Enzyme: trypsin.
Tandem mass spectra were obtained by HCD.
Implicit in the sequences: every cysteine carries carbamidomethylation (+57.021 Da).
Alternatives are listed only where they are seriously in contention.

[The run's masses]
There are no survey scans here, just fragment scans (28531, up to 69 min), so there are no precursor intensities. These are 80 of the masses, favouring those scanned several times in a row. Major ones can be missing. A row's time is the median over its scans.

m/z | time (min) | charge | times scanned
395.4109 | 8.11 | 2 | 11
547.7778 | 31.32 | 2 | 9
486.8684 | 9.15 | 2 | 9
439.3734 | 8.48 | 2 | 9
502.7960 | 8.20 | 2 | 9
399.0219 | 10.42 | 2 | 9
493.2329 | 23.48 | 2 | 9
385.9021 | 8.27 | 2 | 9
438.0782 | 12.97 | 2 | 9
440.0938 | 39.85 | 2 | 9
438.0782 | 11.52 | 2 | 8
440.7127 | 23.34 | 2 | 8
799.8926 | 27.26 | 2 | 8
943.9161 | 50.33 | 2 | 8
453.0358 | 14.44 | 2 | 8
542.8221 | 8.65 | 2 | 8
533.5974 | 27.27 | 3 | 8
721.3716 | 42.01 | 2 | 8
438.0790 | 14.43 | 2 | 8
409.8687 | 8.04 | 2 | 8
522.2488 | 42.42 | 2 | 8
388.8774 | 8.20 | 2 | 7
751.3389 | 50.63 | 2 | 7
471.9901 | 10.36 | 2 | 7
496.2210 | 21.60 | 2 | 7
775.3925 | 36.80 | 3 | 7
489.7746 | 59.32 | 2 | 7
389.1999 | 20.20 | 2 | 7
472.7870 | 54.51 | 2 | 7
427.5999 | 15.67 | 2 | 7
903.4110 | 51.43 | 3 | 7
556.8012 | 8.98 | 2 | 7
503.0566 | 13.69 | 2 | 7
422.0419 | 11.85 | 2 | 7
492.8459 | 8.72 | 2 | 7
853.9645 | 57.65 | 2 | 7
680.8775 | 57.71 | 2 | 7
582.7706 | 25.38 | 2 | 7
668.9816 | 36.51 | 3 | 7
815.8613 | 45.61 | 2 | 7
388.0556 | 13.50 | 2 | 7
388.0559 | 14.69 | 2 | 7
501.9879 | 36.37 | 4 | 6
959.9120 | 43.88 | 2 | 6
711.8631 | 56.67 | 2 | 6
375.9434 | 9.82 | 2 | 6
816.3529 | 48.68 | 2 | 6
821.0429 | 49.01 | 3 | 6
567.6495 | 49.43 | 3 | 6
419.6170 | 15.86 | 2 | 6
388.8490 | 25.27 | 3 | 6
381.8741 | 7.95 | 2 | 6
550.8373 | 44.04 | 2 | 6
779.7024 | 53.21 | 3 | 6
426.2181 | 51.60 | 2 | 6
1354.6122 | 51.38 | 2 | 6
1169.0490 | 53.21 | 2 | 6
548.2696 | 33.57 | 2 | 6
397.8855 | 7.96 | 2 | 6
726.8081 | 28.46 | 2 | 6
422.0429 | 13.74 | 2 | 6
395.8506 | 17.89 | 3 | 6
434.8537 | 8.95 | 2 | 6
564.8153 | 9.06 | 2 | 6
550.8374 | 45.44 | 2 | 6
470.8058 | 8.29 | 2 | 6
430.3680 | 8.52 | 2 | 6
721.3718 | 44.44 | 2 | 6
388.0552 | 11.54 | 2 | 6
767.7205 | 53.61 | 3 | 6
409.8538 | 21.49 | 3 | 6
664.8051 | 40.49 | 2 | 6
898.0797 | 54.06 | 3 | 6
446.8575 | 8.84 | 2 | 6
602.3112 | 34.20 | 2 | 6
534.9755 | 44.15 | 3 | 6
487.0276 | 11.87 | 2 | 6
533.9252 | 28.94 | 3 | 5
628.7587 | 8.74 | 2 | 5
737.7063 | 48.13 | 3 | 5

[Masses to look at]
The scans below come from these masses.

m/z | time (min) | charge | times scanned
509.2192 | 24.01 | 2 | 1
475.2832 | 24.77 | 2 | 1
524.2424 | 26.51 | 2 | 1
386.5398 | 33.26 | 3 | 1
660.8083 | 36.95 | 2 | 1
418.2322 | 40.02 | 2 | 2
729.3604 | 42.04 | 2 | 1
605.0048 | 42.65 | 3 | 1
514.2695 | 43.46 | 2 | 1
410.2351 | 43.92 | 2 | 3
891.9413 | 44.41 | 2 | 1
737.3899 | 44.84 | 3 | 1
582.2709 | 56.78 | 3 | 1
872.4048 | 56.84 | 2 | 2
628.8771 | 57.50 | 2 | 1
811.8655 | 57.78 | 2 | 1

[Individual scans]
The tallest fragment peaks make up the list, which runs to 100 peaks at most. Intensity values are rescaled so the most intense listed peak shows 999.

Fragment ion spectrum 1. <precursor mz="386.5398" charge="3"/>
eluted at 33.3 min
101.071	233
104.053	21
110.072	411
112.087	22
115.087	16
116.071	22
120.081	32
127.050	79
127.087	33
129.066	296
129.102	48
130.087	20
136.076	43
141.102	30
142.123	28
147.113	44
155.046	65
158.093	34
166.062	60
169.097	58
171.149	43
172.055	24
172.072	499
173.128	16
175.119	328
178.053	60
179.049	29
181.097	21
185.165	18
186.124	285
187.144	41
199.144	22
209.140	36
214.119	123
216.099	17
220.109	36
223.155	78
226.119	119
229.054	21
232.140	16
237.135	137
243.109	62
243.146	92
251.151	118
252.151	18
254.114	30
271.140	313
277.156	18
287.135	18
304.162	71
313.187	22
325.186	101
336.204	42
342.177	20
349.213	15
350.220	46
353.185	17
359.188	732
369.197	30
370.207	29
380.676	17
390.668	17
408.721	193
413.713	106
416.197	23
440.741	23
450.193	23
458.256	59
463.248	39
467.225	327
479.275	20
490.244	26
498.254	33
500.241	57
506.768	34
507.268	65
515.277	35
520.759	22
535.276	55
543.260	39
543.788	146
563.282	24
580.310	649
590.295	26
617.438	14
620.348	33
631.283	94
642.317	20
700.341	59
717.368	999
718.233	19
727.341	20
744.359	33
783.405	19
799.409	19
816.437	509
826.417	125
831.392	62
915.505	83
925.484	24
Putative IDs:
1) AGNVVHLYER (confidence 99%)
Assignments: 717.37 is y5+ | 359.19 is y5++ | 580.31 is y4+ | 816.44 is y6+ | 172.07 is internal GN | 110.07 is Imm-H | 175.12 is y1+ | 467.23 is y3+ | 271.14 is internal GNV | 129.07 is b2+ | 186.12 is internal NV-CO | 101.07 is a2+ | 408.72 is y6++ | 543.79 is y9++ | 237.14 is internal VH | 214.12 is internal NV | 251.15 is internal HL | 915.51 is y7+ | 223.16 is internal HL-CO | 304.16 is y2+ | 243.11 is b3+ | 458.26 is y7++ | 700.34 is y5-NH3+ | 535.28 is y9-NH3++ | 350.22 is internal VHL | 136.08 is Imm-Y | 171.15 is internal VV-CO | 336.20 is internal VVH | 543.26 is internal HLYE | 209.14 is internal VH-CO | 515.28 is y8++ | 158.09 is y1-NH3+ | 506.77 is y8-NH3++ | 370.21 is internal GNVV | 563.28 is y4-NH3+ | 199.14 is internal VV | 313.19 is internal NVV | 112.09 is Imm-R-NH3 | 342.18 is b4+ | 799.41 is y6-NH3+ | 277.16 is internal LY | 287.14 is y2-NH3+
Apparently also in the isolation window: LTNSLMMHGR, 3+, precursor 387.19. Ions: 232.14 is y2+ | 369.20 is y3+ | 500.24 is y4+ | 631.28 is y5+ | 831.39 is y7+

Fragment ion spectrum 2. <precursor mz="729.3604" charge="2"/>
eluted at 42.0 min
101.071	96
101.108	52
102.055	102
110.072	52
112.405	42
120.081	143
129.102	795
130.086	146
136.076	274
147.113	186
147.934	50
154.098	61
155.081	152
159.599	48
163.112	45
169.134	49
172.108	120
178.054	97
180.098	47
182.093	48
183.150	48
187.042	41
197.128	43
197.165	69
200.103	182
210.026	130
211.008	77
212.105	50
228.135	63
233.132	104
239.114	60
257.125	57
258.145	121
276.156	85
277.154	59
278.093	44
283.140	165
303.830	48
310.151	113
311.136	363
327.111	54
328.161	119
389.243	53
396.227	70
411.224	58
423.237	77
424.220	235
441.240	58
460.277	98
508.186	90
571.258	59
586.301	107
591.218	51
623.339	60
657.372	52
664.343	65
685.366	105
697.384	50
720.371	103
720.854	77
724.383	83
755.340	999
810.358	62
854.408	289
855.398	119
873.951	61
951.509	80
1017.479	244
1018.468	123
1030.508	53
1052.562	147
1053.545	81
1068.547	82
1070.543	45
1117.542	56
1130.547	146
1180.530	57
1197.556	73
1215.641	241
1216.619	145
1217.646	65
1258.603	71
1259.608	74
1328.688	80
Putative IDs:
1) QAGALYVPSCYTK (confidence 99%)
Assignments: 755.34 is y6+ | 129.10 is y1-H2O+ | 311.14 is b4-NH3+ | 854.41 is y7+ | 136.08 is Imm-Y | 1017.48 is y8+ | 424.22 is b5-NH3+ | 147.11 is y1+ | 200.10 is b2+ | 130.09 is y1-NH3+ | 1130.55 is y9+ | 172.11 is a2+ | 328.16 is b4+ | 310.15 is b4-H2O+ | 586.30 is b6-H2O+ | 685.37 is b7-H2O+ | 101.07 is a1+ | 508.19 is internal PSCY | 423.24 is b5-H2O+ | 1259.61 is y11+ M+1 | 1258.60 is y11+ | 239.11 is b3-H2O+ | 277.15 is internal LY | 571.26 is y4+ | 411.22 is y3+ | 257.13 is b3+ | 101.11 is Imm-K | 169.13 is internal VP-CO | 182.09 is b2-H2O+ | 197.13 is internal VP

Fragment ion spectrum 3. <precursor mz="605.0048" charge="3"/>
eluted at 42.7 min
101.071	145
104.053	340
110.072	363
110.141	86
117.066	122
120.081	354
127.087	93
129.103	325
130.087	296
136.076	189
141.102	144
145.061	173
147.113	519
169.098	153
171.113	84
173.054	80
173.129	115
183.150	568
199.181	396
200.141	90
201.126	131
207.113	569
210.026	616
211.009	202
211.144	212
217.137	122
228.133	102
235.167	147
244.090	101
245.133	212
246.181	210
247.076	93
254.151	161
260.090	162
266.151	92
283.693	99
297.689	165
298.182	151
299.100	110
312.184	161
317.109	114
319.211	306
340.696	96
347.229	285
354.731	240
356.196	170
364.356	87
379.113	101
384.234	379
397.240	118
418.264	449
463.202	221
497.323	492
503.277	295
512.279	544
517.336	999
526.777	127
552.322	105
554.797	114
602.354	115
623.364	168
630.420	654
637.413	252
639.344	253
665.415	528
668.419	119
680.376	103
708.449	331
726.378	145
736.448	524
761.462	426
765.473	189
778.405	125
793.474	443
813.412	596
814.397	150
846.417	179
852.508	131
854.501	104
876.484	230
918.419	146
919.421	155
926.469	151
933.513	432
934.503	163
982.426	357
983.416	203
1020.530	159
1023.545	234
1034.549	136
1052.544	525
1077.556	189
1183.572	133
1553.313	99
Putative IDs:
1) LNRLPAAGSGDMIVATVK (confidence 99%)
Assignments: 517.34 is y5+ | 630.42 is y6+ | 183.15 is internal LP-CO | 665.42 is b6+ | 1052.54 is b11+ | 736.45 is b7+ | 147.11 is y1+ | 497.32 is b4+ | 418.26 is y4+ | 793.47 is b8+ | 933.51 is y9+ | 761.46 is y7+ | 384.23 is b3+ | 104.05 is Imm-M | 708.45 is a7+ | 129.10 is y1-H2O+ | 130.09 is y1-NH3+ | 347.23 is y3+ | 637.41 is a6+ | 876.48 is y8+ | 211.14 is internal LP | 245.13 is internal MI | 246.18 is y2+ | 1077.56 is y11+ | 765.47 is a8+ | 145.06 is internal GS | 297.69 is b5++ | 260.09 is internal SGD | 1020.53 is y10+ | 169.10 is internal PA | 141.10 is internal PA-CO | 1034.55 is b11-H2O+ | 1183.57 is b12+ | 201.13 is y4-NH3++ | 526.78 is b11++ | 117.07 is internal GS-CO | 217.14 is internal MI-CO | 397.24 is b8++ | 317.11 is internal GSGD | 228.13 is b2+ | 247.08 is internal DM | 200.14 is a2+ | 171.11 is internal VA | 173.05 is internal GD

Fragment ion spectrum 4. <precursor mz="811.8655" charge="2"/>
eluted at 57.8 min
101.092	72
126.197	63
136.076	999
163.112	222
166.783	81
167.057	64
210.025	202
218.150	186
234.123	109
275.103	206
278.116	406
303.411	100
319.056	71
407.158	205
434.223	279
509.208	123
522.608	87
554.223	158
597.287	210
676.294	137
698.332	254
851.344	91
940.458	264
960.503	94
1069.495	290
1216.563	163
Putative IDs:
1) [Acetyl]-SYNFEELTYSEAK (confidence 99%)
Assignments: 136.08 is Imm-Y | 1069.50 is y9+ | 434.22 is y4+ | 940.46 is y8+ | 698.33 is y6+ | 597.29 is y5+ | 275.10 is b2-H2O+ | 407.16 is b3+ | 218.15 is y2+ | 1216.56 is y10+ | 554.22 is b4+

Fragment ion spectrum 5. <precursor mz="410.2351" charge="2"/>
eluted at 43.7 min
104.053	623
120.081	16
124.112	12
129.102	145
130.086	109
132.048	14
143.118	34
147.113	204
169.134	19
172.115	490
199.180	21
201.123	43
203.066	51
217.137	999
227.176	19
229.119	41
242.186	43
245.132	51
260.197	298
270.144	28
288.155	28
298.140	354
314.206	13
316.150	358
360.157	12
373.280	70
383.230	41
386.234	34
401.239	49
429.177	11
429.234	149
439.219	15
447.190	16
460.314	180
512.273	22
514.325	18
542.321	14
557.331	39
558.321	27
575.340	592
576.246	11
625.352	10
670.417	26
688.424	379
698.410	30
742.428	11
Putative IDs:
1) MIDSLLK (confidence 99%)
Assignments: 217.14 is a2+ | 104.05 is Imm-M | 575.34 is y5+ | 688.42 is y6+ | 316.15 is internal IDS | 298.14 is internal IDS-H2O | 260.20 is y2+ | 147.11 is y1+ | 460.31 is y4+ | 429.23 is internal IDSL | 129.10 is y1-H2O+ | 130.09 is y1-NH3+ | 373.28 is y3+ | 203.07 is internal DS | 245.13 is b2+ | 242.19 is y2-H2O+ | 201.12 is internal SL | 229.12 is internal ID | 557.33 is y5-H2O+ | 670.42 is y6-H2O+ | 199.18 is internal LL-CO | 227.18 is internal LL | 447.19 is b4+ | 314.21 is internal SLL | 360.16 is b3+ | 429.18 is b4-H2O+

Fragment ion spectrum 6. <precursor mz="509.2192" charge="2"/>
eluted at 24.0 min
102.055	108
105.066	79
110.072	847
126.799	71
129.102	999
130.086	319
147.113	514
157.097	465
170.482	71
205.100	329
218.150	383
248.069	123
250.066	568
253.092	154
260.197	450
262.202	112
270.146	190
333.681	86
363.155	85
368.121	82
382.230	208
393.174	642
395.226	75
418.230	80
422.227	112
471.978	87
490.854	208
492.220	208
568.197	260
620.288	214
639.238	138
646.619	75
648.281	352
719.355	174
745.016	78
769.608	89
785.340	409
Putative IDs:
1) TMHDDAEAK (confidence 99%)
Assignments: 129.10 is y1-H2O+ | 110.07 is Imm-H | 393.17 is y7++ | 147.11 is y1+ | 785.34 is y7+ | 218.15 is y2+ | 648.28 is y6+ | 205.10 is a2+ | 130.09 is y1-NH3+ | 253.09 is internal HD | 102.06 is Imm-E | 368.12 is internal HDD | 418.23 is y4+

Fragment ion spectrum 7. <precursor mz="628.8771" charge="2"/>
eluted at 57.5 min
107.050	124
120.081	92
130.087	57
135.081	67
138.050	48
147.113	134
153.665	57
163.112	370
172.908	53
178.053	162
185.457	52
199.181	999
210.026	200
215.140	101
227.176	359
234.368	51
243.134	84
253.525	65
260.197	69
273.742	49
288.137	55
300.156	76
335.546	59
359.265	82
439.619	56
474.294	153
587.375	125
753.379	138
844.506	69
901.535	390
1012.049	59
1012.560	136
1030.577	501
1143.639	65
Putative IDs:
1) LLEGGSLLDVIK (confidence 99%)
Assignments: 199.18 is a2+ | 1030.58 is y10+ | 901.54 is y9+ | 227.18 is b2+ | 474.29 is y4+ | 1012.56 is y10-H2O+ | 147.11 is y1+ | 587.38 is y5+ | 215.14 is internal LE-CO | 243.13 is internal LE | 359.27 is y3+ | 300.16 is internal LEG | 844.51 is y8+ | 260.20 is y2+ | 130.09 is y1-NH3+

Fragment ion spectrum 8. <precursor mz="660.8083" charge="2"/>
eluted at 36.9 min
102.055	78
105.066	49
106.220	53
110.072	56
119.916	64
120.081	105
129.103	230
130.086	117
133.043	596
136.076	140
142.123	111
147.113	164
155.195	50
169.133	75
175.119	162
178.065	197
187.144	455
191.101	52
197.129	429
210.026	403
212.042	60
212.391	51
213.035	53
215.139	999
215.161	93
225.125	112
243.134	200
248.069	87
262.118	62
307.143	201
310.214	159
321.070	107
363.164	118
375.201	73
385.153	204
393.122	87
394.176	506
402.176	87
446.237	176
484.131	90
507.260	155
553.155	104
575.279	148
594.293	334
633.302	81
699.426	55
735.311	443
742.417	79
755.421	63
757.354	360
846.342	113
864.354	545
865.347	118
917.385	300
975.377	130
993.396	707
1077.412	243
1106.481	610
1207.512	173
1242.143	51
Putative IDs:
1) LTLEECEAAER (confidence 99%)
Assignments: 215.14 is b2+ | 993.40 is y8+ | 1106.48 is y9+ | 133.04 is Imm-C(cam) | 864.35 is y7+ | 187.14 is a2+ | 735.31 is y6+ | 197.13 is b2-H2O+ | 446.24 is y4+ | 175.12 is y1+ | 310.21 is b3-H2O+ | 575.28 is y5+ | 846.34 is y7-H2O+ | 102.06 is Imm-E | 375.20 is y3+
Apparently also in the isolation window: EICCYSISCK, 2+, precursor 660.28. Ions: 147.11 is y1+ | 243.13 is b2+ | 307.14 is y2+ | 394.18 is y3+ | 507.26 is y4+ | 594.29 is y5+ | 757.35 is y6+ | 917.39 is y7+ | 1077.41 is y8+

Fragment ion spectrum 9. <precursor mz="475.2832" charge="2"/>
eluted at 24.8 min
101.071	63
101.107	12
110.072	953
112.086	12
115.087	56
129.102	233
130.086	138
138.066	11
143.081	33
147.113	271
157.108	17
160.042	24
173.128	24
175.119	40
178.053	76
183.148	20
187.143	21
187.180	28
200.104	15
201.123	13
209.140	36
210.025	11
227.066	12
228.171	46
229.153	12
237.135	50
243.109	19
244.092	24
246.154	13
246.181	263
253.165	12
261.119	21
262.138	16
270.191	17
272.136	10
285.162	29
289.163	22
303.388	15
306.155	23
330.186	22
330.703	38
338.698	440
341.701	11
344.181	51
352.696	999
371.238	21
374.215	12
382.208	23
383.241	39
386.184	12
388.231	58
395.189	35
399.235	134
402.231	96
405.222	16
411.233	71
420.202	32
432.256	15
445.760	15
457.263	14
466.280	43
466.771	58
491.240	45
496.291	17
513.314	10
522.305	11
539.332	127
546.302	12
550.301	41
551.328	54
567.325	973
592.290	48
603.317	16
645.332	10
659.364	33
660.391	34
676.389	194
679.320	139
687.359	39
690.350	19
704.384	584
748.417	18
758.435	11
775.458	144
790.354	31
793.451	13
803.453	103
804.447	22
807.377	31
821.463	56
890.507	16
Putative IDs:
1) RLEPAHVK (confidence 99%)
Assignments: 352.70 is b6++ | 567.33 is b5+ | 110.07 is Imm-H | 704.38 is b6+ | 147.11 is y1+ | 246.18 is y2+ | 129.10 is y1-H2O+ | 676.39 is a6+ | 775.46 is a7+ | 130.09 is y1-NH3+ | 399.24 is b3+ | 539.33 is a5+ | 803.45 is b7+ | 402.23 is b7++ | 466.77 is precursor-NH3++ | 388.23 is y7-H2O++ | 551.33 is y5+ | 344.18 is b6-NH3++ | 237.14 is internal HV | 228.17 is y2-H2O+ | 466.28 is precursor-H2O++ | 550.30 is b5-NH3+ | 687.36 is b6-NH3+ | 383.24 is y3+ | 209.14 is internal HV-CO | 306.16 is internal PAH | 382.21 is b3-NH3+ | 371.24 is a3+ | 496.29 is b4+ | 270.19 is b2+ | 405.22 is internal PAHV | 793.45 is y7+ | 112.09 is Imm-R-NH3 | 101.11 is Imm-K | 229.15 is y2-NH3+ | 253.17 is b2-NH3+

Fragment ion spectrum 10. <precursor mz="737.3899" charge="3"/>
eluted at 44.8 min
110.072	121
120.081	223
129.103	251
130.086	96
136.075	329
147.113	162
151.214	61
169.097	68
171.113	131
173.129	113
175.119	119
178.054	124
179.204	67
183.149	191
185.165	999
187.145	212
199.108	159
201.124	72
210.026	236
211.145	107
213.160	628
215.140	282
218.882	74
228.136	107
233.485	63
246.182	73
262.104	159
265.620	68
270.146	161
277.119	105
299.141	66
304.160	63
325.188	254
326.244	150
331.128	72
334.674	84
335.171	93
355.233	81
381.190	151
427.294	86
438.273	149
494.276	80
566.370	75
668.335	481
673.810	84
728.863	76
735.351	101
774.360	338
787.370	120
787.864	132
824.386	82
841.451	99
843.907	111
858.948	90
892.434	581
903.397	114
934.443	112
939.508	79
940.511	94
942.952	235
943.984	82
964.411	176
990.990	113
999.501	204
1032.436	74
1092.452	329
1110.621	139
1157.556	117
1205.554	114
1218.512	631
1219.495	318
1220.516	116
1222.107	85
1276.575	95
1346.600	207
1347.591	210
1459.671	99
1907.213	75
Putative IDs:
1) VILTPINLKGEEEPNCVER (confidence 99%)
Assignments: 185.17 is a2+ | 1218.51 is y10+ | 213.16 is b2+ | 892.43 is y15++ | 774.36 is y6+ | 325.19 is internal PIN | 942.95 is y16++ | 1347.59 is y11+ M+1 | 1346.60 is y11+ | 999.50 is y17++ | 326.24 is b3+ | 438.27 is internal PINL | 787.37 is y13++ | 175.12 is y1+ | 903.40 is y7+ | 990.99 is y17-NH3++ | 934.44 is y16-NH3++ | 843.91 is y14++ | 1459.67 is y12+ | 427.29 is b4+ | 673.81 is y11++ | 566.37 is internal PINLK | 1032.44 is y8+ | 304.16 is y2+

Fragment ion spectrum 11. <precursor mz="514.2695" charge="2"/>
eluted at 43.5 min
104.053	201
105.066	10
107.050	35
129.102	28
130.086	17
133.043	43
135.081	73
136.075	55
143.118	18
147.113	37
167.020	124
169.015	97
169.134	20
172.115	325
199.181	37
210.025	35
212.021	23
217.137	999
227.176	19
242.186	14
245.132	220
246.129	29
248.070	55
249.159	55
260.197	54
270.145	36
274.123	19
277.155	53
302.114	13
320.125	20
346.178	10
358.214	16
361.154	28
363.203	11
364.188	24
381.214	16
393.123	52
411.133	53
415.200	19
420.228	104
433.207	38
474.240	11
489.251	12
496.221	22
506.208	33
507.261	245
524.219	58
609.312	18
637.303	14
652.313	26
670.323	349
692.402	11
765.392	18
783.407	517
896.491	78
Putative IDs:
1) MIIYSCLK (confidence 99%)
Assignments: 217.14 is a2+ | 783.41 is y6+ | 670.32 is y5+ | 507.26 is y4+ | 245.13 is b2+ | 104.05 is Imm-M | 420.23 is y3+ | 896.49 is y7+ | 524.22 is internal IYSC | 249.16 is internal IY-CO | 136.08 is Imm-Y | 248.07 is internal SC | 260.20 is y2+ | 277.16 is internal IY | 411.13 is internal YSC | 393.12 is internal YSC-H2O | 133.04 is Imm-C(cam) | 199.18 is internal II-CO | 147.11 is y1+ | 246.13 is internal CL-CO | 129.10 is y1-H2O+ | 361.15 is internal SCL | 652.31 is y5-H2O+ | 364.19 is internal IYS | 227.18 is internal II | 274.12 is internal CL | 765.39 is y6-H2O+ | 130.09 is y1-NH3+ | 358.21 is b3+ | 242.19 is y2-H2O+ | 489.25 is y4-H2O+ | 346.18 is internal IYS-H2O

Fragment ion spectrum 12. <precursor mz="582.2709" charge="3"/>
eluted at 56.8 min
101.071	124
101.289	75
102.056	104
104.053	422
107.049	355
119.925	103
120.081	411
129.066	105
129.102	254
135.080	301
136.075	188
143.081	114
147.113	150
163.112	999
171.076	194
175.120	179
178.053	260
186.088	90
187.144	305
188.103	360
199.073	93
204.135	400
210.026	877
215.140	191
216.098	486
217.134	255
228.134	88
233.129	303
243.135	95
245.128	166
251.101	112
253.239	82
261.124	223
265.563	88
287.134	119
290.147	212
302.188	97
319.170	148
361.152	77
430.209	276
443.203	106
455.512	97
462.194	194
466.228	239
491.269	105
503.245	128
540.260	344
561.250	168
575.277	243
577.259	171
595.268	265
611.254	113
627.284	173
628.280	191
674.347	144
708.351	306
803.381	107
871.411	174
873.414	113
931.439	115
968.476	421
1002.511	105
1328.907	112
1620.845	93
Putative IDs:
1) NTPFGQMPYIEFDGK as its M+1 isotope (confidence 85%)
Assignments: 216.10 is b2+ | 104.05 is Imm-M | 968.48 is y8+ | 120.08 is Imm-F | 204.14 is y2+ | 188.10 is a2+ | 708.35 is y6+ | 430.21 is internal PFGQ | 595.27 is y5+ | 129.10 is y1-H2O+ | 466.23 is y4+ | 628.28 is b6-NH3+ | 136.08 is Imm-Y | 871.41 is y7+ | 627.28 is b6-H2O+ | 577.26 is y5-H2O+ | 561.25 is internal PFGQM | 147.11 is y1+ | 101.07 is Imm-Q | 102.06 is Imm-E | 199.07 is b2-NH3+

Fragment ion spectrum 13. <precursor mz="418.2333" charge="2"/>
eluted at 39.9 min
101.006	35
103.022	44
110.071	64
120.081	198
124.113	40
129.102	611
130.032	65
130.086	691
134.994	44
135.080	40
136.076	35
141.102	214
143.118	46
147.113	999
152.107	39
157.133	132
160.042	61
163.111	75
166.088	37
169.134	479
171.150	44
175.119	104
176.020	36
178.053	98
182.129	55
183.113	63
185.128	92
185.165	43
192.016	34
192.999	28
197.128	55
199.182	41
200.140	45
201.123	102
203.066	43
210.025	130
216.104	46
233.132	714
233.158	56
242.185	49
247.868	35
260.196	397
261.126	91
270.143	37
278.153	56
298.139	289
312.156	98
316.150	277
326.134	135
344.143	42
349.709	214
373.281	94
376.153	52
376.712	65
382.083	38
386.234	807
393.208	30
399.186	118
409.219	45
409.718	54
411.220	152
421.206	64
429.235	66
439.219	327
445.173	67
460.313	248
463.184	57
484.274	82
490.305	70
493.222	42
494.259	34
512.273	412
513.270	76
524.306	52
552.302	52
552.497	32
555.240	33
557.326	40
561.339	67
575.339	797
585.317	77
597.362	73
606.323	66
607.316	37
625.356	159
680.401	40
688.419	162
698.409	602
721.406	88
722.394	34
Against scan 5, the neutral mass is about 16.00 Da heavier. The peaks in common include scan 5's y1+, y2+, y3+, y4+, y5+ and y6+. Shifted by that mass: scan 5's b2+ to 261.13, b3+ to 376.15, b4+ to 463.18.
Putative IDs:
1) M[Oxidation]IDSLLK (confidence 99%)
Assignments: 147.11 is y1+ | 386.23 is precursor-CH4SO++ | 575.34 is y5+ | 233.13 is a2+ | 130.09 is y1-NH3+ | 129.10 is y1-H2O+ | 512.27 is b5-CH4SO+ | 260.20 is y2+ | 298.14 is internal IDS-H2O | 316.15 is internal IDS | 460.31 is y4+ | 688.42 is y6+ | 625.36 is b6-CH4SO+ | 399.19 is b4-CH4SO+ | 312.16 is b3-CH4SO+ | 373.28 is y3+ | 261.13 is b2+ | 445.17 is b4-H2O+ | 429.24 is internal IDSL | 463.18 is b4+ | 197.13 is b2-CH4SO+ | 409.72 is precursor-NH3++ | 376.15 is b3+ | 242.19 is y2-H2O+ | 557.33 is y5-H2O+

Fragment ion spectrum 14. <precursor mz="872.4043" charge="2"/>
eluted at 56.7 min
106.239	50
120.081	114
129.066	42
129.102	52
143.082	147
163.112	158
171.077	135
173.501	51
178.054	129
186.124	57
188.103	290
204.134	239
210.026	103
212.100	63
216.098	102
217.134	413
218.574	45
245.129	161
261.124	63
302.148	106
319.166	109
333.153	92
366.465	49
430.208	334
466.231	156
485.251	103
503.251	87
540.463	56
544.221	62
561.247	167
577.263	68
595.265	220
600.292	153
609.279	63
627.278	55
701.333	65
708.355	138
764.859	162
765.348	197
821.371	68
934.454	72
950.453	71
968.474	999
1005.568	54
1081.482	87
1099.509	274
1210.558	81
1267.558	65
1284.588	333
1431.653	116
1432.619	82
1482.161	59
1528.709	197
Putative IDs:
1) NTPFGQMPYIEFDGK (confidence 99%)
Assignments: 968.47 is y8+ | 217.13 is internal PF-CO | 430.21 is internal PFGQ | 1284.59 is y11+ | 188.10 is a2+ | 1099.51 is y9+ | 204.13 is y2+ | 595.27 is y5+ | 765.35 is internal PYIEFD | 1528.71 is y13+ | 561.25 is internal PFGQM | 764.86 is y13++ | 245.13 is internal PF | 466.23 is y4+ | 708.36 is y6+ | 1431.65 is y12+ | 120.08 is Imm-F | 319.17 is y3+ | 302.15 is internal PFG | 216.10 is b2+ | 333.15 is internal FGQ | 503.25 is internal PYIE | 1081.48 is y9-H2O+ | 1210.56 is y10-NH3+ | 950.45 is y8-H2O+ | 577.26 is y5-H2O+ | 1267.56 is y11-NH3+ | 261.12 is internal PY | 186.12 is y2-H2O+ | 627.28 is b6-H2O+ | 129.10 is y1-H2O+

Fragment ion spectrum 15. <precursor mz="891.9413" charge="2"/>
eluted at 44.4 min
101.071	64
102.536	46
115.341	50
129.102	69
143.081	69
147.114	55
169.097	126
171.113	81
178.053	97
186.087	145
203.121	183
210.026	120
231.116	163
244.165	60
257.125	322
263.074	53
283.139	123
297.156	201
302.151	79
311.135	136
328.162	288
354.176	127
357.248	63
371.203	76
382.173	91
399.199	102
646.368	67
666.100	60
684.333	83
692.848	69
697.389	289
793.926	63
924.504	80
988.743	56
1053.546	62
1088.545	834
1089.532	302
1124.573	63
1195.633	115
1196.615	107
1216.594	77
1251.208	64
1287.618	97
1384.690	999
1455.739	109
Putative IDs:
1) ANAAAPAQPSEELINMR (confidence 99%)
Assignments: 1384.69 is y12+ | 1088.55 is y9+ | 257.13 is b3+ | 328.16 is b4+ | 297.16 is internal PAQ | 186.09 is b2+ | 311.14 is b4-NH3+ | 169.10 is internal AP | 1455.74 is y13+ | 399.20 is b5+ | 382.17 is b5-NH3+ | 684.33 is y12-NH3++ | 1216.59 is y10+ | 371.20 is a5+ | 143.08 is internal AA | 692.85 is y12++ | 646.37 is y5+ | 101.07 is Imm-Q

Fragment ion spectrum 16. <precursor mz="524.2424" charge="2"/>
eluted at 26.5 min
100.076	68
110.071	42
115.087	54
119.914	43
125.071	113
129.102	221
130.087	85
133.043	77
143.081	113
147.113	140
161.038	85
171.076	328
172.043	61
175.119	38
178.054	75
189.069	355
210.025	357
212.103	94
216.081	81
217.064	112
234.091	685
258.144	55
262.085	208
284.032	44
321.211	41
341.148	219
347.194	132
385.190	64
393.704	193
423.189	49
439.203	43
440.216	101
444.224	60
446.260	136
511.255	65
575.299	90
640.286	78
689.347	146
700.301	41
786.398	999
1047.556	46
Putative IDs:
1) CTPNEVAEK (confidence 99%)
Assignments: 786.40 is y7+ | 234.09 is a2+ | 129.10 is y1-H2O+ | 341.15 is internal PNE | 262.09 is b2+ | 393.70 is y7++ | 689.35 is y6+ | 147.11 is y1+ | 446.26 is y4+ | 347.19 is y3+ | 440.22 is internal PNEV | 212.10 is internal PN | 575.30 is y5+ | 130.09 is y1-NH3+ | 133.04 is a1+ | 385.19 is y7-NH3++ | 444.22 is y8++ | 258.14 is y2-H2O+

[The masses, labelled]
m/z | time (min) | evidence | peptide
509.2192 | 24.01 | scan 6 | TMHDDAEAK
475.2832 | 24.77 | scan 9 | RLEPAHVK
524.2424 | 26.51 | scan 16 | CTPNEVAEK
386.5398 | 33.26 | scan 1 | AGNVVHLYER
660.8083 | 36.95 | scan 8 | LTLEECEAAER
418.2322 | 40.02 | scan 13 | M[Oxidation]IDSLLK
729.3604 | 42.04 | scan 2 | QAGALYVPSCYTK
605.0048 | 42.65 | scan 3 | LNRLPAAGSGDMIVATVK
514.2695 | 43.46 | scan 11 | MIIYSCLK
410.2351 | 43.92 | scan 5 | MIDSLLK
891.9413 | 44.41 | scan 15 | ANAAAPAQPSEELINMR
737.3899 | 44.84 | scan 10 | VILTPINLKGEEEPNCVER
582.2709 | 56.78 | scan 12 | NTPFGQMPYIEFDGK as its M+1 isotope
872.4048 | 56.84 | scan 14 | NTPFGQMPYIEFDGK
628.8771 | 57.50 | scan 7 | LLEGGSLLDVIK
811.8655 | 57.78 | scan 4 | [Acetyl]-SYNFEELTYSEAK